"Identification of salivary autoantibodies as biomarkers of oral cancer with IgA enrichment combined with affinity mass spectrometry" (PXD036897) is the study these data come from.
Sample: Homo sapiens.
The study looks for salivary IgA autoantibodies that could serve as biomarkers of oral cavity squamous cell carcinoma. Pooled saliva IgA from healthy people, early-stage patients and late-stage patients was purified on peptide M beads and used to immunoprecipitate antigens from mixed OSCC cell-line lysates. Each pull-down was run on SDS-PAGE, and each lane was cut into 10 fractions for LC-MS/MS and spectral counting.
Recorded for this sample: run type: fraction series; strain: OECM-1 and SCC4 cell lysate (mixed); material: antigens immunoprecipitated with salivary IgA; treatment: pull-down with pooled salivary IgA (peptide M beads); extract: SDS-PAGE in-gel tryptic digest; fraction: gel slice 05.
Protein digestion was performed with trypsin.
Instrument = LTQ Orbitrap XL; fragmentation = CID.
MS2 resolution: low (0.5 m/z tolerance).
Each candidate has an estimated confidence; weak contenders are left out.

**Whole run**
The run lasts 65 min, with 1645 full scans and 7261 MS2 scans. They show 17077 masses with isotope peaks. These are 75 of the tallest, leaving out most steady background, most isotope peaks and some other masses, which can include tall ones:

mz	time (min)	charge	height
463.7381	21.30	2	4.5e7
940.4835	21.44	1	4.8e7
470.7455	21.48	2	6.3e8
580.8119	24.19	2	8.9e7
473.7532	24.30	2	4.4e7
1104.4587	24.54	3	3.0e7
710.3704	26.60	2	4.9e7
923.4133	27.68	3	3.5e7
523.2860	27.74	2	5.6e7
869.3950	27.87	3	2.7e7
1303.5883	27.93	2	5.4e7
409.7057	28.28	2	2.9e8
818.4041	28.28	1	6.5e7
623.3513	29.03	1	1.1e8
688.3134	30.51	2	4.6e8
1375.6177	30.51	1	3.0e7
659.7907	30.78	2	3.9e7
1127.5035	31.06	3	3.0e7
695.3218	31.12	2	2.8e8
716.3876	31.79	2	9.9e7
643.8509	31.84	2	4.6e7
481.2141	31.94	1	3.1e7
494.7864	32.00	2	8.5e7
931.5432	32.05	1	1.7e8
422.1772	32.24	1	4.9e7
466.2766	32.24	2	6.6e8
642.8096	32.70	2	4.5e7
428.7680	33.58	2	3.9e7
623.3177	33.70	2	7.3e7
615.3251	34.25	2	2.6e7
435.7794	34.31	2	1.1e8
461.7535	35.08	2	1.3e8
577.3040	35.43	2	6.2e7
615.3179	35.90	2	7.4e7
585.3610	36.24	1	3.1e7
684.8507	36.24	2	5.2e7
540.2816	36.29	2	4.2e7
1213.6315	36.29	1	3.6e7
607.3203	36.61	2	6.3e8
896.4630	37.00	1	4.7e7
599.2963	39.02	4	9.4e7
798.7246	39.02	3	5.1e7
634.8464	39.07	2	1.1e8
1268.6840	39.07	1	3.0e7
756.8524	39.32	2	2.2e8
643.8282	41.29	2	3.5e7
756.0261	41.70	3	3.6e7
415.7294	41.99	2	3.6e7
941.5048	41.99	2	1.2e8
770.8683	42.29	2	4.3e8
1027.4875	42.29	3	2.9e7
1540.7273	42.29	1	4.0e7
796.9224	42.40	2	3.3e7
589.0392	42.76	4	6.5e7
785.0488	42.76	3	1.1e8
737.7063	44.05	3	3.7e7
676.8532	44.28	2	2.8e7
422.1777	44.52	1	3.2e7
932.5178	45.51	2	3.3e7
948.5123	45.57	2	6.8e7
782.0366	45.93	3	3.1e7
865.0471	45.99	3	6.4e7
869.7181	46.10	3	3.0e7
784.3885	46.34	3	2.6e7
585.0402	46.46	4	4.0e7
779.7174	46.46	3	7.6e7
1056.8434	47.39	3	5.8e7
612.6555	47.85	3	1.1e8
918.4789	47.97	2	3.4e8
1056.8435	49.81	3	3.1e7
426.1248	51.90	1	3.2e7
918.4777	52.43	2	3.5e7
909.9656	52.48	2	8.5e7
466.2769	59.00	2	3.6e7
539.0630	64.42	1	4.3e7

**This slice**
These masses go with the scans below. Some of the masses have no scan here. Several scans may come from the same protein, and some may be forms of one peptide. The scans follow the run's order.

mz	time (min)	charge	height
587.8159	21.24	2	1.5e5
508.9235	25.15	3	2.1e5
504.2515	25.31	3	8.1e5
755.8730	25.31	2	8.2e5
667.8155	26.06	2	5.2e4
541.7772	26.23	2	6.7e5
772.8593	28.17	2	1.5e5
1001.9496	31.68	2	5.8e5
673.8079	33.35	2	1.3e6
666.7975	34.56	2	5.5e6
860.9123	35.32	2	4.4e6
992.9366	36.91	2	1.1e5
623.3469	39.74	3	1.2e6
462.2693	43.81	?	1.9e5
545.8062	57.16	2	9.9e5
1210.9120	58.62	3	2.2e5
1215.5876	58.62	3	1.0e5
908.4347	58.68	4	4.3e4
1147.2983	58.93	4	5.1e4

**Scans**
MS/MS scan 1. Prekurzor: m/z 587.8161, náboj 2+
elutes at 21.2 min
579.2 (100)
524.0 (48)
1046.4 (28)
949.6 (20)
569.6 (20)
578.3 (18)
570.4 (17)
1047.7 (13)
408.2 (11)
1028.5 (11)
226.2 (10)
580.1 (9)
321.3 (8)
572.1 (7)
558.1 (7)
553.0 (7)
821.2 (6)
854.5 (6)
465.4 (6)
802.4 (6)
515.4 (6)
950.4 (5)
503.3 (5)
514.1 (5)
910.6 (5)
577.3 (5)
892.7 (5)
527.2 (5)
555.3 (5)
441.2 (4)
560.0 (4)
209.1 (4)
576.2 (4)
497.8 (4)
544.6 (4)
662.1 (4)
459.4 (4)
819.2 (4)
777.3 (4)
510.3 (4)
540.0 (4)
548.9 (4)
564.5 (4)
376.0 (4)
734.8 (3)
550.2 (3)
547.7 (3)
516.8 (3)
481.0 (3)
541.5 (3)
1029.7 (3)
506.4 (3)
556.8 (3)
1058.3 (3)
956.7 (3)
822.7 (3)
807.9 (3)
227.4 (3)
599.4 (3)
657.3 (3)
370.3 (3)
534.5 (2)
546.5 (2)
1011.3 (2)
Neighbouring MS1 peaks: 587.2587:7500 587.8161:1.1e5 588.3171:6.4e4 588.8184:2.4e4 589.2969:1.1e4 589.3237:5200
Ranked matches:
* QPGASVKVSC(pam)K - 0.70
Fragment matches: y(2) 321.3, y(3) 408.2, y(9) 949.6, y(10) 1046.4, y(10)++ 524.0, b(2) 226.2, b(5) 441.2, b(9) 854.5, b(10) 1028.5, b(2)-NH3 209.1, precursor-H2O++ 579.2, y(9) isotope 950.4

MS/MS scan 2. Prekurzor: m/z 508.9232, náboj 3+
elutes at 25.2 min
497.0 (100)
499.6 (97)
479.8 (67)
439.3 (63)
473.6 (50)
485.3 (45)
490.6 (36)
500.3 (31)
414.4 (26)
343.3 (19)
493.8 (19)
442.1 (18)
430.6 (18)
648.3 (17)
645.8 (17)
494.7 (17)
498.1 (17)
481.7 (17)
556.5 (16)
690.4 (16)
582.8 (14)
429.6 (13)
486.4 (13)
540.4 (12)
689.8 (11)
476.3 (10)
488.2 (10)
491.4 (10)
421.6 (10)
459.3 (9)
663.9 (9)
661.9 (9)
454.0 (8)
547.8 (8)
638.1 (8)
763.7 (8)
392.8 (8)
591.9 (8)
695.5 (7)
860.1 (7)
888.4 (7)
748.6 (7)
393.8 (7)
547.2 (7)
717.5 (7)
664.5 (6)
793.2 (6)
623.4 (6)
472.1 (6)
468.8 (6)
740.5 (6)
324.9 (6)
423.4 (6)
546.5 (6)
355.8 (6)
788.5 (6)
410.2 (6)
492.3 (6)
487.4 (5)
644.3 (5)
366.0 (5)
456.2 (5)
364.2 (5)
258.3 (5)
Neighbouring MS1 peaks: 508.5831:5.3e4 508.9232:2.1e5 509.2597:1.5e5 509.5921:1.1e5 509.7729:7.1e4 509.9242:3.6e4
Ranked matches: not identified

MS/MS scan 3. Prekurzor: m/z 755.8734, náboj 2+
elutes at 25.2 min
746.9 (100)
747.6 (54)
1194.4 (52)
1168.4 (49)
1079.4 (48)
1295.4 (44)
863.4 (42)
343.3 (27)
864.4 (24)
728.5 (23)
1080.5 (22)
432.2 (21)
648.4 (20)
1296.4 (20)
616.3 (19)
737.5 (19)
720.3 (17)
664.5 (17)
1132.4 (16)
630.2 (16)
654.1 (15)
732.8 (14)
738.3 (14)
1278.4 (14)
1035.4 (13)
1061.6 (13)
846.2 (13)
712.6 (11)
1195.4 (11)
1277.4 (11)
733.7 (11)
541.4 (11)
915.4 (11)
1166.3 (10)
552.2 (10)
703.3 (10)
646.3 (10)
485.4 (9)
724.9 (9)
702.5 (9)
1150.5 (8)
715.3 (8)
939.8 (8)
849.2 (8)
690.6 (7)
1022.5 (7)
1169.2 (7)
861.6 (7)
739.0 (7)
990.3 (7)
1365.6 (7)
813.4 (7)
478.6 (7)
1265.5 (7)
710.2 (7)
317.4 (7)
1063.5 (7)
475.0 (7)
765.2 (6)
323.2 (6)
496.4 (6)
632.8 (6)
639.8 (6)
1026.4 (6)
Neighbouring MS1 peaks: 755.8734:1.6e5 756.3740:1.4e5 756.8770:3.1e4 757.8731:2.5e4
Ranked matches:
* SKTDGGTTDYAAPVK - 0.99
Fragment matches: y(3) 343.3, y(5) 485.4, y(6) 648.4, y(10) 1022.5, y(11) 1079.4, y(12) 1194.4, y(13) 1295.4, y(14)++ 712.6, b(3) 317.4, b(4) 432.2, b(9) 863.4, b(10) 1026.4, b(12) 1168.4, b(13) 1265.5, b(12)-H2O 1150.5, a(8) 720.3, b(7)-NH3 or y(6)-H2O 630.2, precursor-H2O++ 746.9, y(12) isotope 1195.4, y(13) isotope 1296.4

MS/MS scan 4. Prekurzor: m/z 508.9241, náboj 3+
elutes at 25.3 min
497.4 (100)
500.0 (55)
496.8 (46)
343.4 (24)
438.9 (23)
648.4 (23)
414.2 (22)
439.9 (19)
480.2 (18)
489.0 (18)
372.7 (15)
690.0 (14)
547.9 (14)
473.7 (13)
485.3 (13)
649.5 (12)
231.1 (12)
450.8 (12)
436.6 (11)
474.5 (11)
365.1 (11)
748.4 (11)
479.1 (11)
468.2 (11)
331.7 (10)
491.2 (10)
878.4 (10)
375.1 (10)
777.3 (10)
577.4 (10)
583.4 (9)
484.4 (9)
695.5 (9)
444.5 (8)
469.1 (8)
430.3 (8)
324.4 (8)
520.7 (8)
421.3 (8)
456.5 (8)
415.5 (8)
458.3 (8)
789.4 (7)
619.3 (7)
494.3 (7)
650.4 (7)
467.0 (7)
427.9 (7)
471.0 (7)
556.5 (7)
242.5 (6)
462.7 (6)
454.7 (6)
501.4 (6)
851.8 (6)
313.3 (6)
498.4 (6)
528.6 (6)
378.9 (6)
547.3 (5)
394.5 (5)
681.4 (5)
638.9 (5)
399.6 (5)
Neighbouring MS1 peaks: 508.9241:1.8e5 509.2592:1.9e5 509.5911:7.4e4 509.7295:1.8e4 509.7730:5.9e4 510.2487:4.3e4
Ranked matches: unassigned

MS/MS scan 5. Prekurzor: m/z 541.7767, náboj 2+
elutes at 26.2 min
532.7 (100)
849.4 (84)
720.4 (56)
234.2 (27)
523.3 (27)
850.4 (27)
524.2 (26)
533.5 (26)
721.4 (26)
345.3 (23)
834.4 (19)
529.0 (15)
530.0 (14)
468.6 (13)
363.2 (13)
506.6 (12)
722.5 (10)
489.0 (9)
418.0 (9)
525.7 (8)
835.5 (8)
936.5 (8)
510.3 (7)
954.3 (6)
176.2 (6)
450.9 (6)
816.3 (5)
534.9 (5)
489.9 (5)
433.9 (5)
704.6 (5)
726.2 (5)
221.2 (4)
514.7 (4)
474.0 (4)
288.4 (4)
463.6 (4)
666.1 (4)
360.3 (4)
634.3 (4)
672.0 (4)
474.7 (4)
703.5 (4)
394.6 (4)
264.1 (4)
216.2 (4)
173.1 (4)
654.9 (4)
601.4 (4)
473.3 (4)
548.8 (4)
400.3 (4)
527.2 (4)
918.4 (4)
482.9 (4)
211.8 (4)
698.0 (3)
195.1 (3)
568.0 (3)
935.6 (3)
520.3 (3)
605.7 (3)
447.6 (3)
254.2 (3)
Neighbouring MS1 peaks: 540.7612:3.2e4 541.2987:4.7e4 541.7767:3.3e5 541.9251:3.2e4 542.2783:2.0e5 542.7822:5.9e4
Ranked matches: no confident match

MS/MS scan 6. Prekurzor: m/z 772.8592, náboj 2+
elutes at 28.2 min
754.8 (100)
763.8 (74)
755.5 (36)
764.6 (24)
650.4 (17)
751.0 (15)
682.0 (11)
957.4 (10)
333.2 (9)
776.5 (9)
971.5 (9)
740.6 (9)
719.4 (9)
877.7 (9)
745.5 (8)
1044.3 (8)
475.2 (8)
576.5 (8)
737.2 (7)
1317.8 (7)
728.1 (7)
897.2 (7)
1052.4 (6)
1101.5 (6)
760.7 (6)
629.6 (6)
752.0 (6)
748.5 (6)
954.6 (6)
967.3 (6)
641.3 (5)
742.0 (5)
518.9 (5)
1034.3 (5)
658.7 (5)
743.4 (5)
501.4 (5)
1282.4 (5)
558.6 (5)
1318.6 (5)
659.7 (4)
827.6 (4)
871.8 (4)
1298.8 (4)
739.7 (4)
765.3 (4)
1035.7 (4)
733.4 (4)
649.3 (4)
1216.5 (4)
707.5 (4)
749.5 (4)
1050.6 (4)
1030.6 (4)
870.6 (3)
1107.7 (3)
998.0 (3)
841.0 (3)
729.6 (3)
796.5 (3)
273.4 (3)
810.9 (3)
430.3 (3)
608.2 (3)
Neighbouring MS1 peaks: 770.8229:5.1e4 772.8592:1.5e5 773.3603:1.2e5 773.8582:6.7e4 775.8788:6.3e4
Ranked matches: not identified

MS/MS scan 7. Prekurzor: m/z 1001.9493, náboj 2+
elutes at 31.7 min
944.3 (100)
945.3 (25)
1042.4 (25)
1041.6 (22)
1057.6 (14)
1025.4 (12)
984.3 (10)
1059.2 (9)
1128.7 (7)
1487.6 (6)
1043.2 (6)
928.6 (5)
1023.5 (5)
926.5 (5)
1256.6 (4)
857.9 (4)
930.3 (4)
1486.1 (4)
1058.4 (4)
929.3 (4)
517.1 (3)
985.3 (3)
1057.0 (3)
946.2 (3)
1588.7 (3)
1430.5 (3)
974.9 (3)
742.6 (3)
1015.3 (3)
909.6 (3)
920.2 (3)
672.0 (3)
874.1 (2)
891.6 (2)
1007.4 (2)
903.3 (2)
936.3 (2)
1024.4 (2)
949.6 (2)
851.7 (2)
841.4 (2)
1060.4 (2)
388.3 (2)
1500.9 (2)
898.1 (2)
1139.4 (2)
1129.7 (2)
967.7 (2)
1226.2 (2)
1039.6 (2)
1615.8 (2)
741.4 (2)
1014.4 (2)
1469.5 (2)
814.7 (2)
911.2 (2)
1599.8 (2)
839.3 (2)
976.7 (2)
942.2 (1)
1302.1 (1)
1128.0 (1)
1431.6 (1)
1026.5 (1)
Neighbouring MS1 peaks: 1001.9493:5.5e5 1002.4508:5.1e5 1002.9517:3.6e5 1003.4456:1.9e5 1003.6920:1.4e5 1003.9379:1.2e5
Ranked matches:
* WNNTGC(pam)QALPSQDEGPSK - 0.90
Fragment matches: y(4) 388.3, y(5) 517.1, y(9) 944.3, y(10) 1057.6, y(12) 1256.6, y(13) 1430.5, y(14) 1487.6, y(15) 1588.7, b(9) 1059.2, y(9)-H2O 926.5, b(8)-NH3 929.3, b(9)-H2O 1041.6, b(9)-NH3 1042.4, y(9) isotope 945.3, b(9)-NH3 isotope 1043.2, y(10) isotope 1058.4, b(9) isotope 1060.4, y(13) isotope 1431.6

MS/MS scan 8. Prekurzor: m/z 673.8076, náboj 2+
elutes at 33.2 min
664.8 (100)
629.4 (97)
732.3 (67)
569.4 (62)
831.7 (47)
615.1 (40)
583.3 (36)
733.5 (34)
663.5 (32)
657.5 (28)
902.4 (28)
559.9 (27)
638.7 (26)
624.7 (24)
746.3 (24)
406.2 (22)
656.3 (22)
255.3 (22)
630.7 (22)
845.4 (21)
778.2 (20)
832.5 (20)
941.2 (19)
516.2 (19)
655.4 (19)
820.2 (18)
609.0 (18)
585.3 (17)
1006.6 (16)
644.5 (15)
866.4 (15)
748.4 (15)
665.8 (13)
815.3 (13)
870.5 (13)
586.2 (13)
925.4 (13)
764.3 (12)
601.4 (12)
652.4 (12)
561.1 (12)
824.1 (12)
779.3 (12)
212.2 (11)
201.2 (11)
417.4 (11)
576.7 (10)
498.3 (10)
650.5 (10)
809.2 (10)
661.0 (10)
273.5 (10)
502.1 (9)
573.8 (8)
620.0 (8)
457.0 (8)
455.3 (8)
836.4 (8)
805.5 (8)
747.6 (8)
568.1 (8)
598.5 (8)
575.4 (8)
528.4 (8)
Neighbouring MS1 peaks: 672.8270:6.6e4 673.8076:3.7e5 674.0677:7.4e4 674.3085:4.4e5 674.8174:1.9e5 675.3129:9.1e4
Ranked matches: not identified

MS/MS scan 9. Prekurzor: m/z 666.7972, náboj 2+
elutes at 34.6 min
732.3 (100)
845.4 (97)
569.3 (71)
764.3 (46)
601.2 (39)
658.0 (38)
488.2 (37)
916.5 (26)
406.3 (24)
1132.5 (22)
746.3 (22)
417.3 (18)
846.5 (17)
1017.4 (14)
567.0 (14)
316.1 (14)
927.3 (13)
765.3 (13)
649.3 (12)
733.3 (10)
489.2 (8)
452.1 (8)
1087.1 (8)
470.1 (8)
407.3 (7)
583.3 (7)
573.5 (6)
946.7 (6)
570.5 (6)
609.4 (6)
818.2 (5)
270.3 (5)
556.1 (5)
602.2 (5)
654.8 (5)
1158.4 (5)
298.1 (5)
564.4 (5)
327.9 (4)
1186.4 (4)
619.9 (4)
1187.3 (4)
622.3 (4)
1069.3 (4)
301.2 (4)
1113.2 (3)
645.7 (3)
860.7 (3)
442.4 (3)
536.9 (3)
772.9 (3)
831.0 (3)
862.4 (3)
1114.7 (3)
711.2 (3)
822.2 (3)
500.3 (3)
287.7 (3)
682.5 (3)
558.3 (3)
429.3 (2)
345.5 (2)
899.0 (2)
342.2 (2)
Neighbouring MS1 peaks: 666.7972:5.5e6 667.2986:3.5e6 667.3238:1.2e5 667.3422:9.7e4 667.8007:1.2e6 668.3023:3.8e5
Ranked matches:
* AEDTAIYYC(cam)AR - 0.99
Fragment matches: y(3) 406.3, y(4) 569.3, y(5) 732.3, y(6) 845.4, y(7) 916.5, y(8) 1017.4, y(9) 1132.5, y(9)++ 567.0, b(3) 316.1, b(4) 417.3, b(5) 488.2, b(6) 601.2, b(7) 764.3, b(8) 927.3, b(10) 1158.4, b(3)-H2O 298.1, b(5)-H2O 470.1, b(6)-H2O 583.3, b(7)-H2O 746.3, b(9)-H2O 1069.3, precursor-H2O++ 658.0, y(3) isotope 407.3, b(5) isotope 489.2, y(4) isotope 570.5, b(6) isotope 602.2, y(5) isotope 733.3, b(7) isotope 765.3, y(6) isotope 846.5

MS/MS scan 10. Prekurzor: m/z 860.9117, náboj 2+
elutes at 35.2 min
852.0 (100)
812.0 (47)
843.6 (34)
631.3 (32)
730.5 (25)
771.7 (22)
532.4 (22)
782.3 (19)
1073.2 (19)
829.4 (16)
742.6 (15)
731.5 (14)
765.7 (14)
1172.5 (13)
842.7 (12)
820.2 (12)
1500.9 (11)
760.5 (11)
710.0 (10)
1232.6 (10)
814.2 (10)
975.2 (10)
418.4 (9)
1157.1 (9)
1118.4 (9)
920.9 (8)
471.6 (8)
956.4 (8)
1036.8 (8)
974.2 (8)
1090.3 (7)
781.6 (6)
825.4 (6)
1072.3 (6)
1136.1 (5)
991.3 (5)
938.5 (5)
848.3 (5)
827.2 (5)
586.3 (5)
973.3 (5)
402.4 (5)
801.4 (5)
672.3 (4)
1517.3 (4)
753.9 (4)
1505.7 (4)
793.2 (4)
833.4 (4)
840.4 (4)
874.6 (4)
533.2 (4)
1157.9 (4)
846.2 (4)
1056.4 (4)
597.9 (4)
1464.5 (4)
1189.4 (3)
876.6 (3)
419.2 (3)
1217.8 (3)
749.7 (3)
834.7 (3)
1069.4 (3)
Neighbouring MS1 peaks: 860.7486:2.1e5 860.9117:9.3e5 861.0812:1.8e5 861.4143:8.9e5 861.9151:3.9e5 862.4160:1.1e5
Ranked matches: no peptide assigned

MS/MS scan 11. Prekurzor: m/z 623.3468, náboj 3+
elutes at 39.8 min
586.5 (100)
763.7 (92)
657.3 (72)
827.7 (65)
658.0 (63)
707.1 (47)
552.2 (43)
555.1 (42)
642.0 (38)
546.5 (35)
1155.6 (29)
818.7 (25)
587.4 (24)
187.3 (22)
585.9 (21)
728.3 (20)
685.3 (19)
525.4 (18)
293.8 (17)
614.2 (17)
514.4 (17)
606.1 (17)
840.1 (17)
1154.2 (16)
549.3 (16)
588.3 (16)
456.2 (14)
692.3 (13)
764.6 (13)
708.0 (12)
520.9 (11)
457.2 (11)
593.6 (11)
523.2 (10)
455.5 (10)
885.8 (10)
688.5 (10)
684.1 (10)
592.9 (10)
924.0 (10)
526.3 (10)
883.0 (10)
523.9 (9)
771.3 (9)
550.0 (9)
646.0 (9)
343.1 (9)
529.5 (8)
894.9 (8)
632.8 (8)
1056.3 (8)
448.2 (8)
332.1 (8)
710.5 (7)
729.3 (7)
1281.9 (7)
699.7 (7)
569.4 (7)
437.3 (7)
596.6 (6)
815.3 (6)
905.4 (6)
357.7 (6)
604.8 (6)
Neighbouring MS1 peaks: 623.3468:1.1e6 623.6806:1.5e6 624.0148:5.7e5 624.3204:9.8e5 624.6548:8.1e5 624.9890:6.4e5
Ranked matches:
* EVKVVESGGGLVQPGGSLR - 0.99
Fragment matches: y(6) 585.9, y(7)++ 357.7, y(11)++ 520.9, y(12)++ 549.3, y(13)++ 592.9, y(14)++ 657.3, y(15)++ 707.1, b(5) 555.1, b(6) 684.1, b(7) 771.3, b(12) 1154.2, b(13)++ 642.0, b(13)-H2O++ 632.8

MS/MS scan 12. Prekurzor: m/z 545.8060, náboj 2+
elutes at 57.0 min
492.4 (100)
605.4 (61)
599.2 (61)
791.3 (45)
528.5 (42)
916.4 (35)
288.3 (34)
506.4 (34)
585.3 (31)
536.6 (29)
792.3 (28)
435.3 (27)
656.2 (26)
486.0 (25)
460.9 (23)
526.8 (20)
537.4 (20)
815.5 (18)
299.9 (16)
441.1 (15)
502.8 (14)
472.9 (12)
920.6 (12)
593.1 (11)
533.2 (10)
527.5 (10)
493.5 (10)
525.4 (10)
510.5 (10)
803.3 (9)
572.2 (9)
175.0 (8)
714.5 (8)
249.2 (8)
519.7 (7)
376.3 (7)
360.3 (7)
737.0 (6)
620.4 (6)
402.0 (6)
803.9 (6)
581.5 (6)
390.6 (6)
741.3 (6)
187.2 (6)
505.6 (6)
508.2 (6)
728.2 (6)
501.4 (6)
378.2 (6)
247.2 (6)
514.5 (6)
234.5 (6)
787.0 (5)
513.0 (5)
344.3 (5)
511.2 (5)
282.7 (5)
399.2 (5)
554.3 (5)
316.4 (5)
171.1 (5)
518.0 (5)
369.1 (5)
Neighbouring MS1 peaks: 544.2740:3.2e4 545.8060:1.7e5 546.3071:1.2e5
Ranked matches: no reliable match

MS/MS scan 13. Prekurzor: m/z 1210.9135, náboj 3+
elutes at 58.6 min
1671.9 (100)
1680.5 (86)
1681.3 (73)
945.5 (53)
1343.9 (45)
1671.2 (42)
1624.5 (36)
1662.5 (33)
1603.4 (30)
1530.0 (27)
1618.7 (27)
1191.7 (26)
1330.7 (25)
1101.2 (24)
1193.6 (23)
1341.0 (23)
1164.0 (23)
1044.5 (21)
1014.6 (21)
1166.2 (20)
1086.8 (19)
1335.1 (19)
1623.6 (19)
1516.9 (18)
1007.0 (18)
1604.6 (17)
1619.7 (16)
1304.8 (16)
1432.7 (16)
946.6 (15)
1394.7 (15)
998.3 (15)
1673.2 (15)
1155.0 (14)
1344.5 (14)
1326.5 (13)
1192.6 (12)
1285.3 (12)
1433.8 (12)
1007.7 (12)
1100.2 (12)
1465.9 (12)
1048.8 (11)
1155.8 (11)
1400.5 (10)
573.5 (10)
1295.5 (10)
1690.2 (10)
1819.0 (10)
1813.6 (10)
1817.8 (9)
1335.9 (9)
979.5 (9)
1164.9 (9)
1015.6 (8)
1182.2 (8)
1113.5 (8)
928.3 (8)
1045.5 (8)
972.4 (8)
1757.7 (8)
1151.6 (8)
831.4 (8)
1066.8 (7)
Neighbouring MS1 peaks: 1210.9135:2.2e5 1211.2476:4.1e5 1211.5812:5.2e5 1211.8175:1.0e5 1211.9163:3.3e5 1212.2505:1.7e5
Ranked matches:
* YLC(cam)GAHSDGQLQEGSPIQAWQLFVNEESTIPR - 0.99
Fragment matches: y(5) 573.5, y(7) 831.4, y(8) 945.5, y(9) 1044.5, y(10) 1191.7, y(11) 1304.8, y(12) 1432.7, y(13) 1618.7, y(15) 1817.8, y(17)++ 1014.6, y(19)++ 1086.8, y(20)++ 1151.6, b(12) 1330.7, b(15) 1603.4, b(19)++ 1007.0, b(20)++ 1100.2, b(21)++ 1164.0, b(24)++ 1343.9, b(27)++ 1530.0, b(30)++ 1680.5, y(8)-NH3 928.3, b(23)-H2O++ 1285.3, y(8) isotope 946.6, y(9) isotope 1045.5, y(10) isotope 1192.6, y(12) isotope 1433.8, b(15) isotope 1604.6, y(13) isotope 1619.7, y(15) isotope 1819.0

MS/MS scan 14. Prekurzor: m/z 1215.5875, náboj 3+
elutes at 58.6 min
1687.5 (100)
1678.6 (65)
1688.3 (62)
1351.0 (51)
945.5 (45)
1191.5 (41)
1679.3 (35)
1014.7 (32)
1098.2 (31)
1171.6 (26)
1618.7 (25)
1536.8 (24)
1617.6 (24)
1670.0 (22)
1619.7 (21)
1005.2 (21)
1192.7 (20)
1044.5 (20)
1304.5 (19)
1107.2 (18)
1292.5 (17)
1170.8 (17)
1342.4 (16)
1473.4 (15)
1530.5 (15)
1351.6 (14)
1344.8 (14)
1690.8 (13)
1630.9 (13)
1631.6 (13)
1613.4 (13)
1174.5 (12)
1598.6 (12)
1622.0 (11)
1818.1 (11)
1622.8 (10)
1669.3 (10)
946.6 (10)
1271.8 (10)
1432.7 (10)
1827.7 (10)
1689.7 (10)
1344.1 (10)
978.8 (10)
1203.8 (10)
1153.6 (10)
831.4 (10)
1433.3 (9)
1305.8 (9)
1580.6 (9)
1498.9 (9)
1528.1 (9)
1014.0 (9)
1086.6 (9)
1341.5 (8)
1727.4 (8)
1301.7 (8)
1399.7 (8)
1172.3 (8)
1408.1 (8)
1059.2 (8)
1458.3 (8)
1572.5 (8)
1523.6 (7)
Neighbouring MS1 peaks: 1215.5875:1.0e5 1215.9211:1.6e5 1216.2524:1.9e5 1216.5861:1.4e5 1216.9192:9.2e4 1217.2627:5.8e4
Against scan 13, this peptide measures about 14.02 Da heavier. Recurring here: that scan's y(7), y(8), y(9), y(10), y(11), y(12), y(17)++ and y(19)++. Moved by the same mass, divided by the ion's charge: scan 13's b(15) to 1617.6, b(19)++ to 1014.0, b(20)++ to 1107.2, b(24)++ to 1351.0, b(27)++ to 1536.8.
Ranked matches:
* YLC(pam)GAHSDGQLQEGSPIQAWQLFVNEESTIPR - 0.55
Fragment matches: y(7) 831.4, y(8) 945.5, y(9) 1044.5, y(10) 1191.5, y(11) 1304.5, y(12) 1432.7, y(14) 1689.7, y(17)++ 1014.7, y(19)++ 1086.6, y(22)++ 1271.8, b(13) 1473.4, b(14) 1530.5, b(15) 1617.6, b(17) 1827.7, b(18)++ 978.8, b(19)++ 1014.0, b(20)++ 1107.2, b(24)++ 1351.0, b(25)++ 1408.1, b(27)++ 1536.8, b(28)++ 1580.6, b(29)++ 1630.9, b(30)++ 1687.5, y(10)-NH3 1174.5, b(24)-H2O++ 1341.5, b(30)-H2O++ or b(30)-NH3++ 1678.6, y(8) isotope 946.6, y(10) isotope 1192.7

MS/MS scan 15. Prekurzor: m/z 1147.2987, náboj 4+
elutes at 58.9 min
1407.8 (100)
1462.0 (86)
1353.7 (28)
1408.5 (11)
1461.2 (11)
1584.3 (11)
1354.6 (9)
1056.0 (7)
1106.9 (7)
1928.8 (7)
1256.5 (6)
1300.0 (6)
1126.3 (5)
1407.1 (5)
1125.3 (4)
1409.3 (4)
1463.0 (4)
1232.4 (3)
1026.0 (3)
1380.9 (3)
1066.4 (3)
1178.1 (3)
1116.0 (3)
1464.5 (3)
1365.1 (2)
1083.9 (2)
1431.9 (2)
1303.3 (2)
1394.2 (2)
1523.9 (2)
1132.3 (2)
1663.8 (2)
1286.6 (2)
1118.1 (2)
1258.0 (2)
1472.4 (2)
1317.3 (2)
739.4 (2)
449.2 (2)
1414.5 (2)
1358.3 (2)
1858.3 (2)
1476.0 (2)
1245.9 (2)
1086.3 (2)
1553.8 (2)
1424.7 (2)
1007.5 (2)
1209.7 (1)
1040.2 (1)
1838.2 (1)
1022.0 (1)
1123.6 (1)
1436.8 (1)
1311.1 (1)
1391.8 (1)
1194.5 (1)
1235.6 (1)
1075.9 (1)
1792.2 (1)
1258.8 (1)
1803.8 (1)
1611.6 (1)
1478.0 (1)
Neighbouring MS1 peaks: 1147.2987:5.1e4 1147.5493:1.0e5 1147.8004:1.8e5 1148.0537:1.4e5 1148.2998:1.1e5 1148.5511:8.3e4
Ranked matches: no reliable match

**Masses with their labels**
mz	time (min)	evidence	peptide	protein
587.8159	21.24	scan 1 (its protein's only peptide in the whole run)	QPGASVKVSC(pam)K (uncertain)	IGHV7-81, if the peptide is right (rests on one peptide)
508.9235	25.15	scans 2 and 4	unassigned	-
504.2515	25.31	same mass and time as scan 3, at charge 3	SKTDGGTTDYAAPVK	IGHV3-15
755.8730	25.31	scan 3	SKTDGGTTDYAAPVK	IGHV3-15
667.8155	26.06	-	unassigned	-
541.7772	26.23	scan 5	unassigned	-
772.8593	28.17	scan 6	unassigned	-
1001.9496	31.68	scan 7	WNNTGC(pam)QALPSQDEGPSK	PIGR
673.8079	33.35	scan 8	unassigned	-
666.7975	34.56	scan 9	AEDTAIYYC(cam)AR	-
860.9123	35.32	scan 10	unassigned	-
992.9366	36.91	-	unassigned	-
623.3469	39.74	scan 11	EVKVVESGGGLVQPGGSLR	-
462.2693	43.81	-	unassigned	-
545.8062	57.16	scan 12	unassigned	-
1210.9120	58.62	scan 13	YLC(cam)GAHSDGQLQEGSPIQAWQLFVNEESTIPR	PIGR
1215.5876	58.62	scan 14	YLC(pam)GAHSDGQLQEGSPIQAWQLFVNEESTIPR (uncertain)	PIGR, if the peptide is right
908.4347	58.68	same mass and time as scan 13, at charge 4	YLC(cam)GAHSDGQLQEGSPIQAWQLFVNEESTIPR	PIGR
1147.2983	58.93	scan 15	unassigned	-

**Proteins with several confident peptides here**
- Scans 7 and 13: 2 peptides of Polymeric immunoglobulin receptor (PIGR, P01833). These scans cover residues 323-354 and 498-515 of its 764 residues. Scan 14 may belong here too.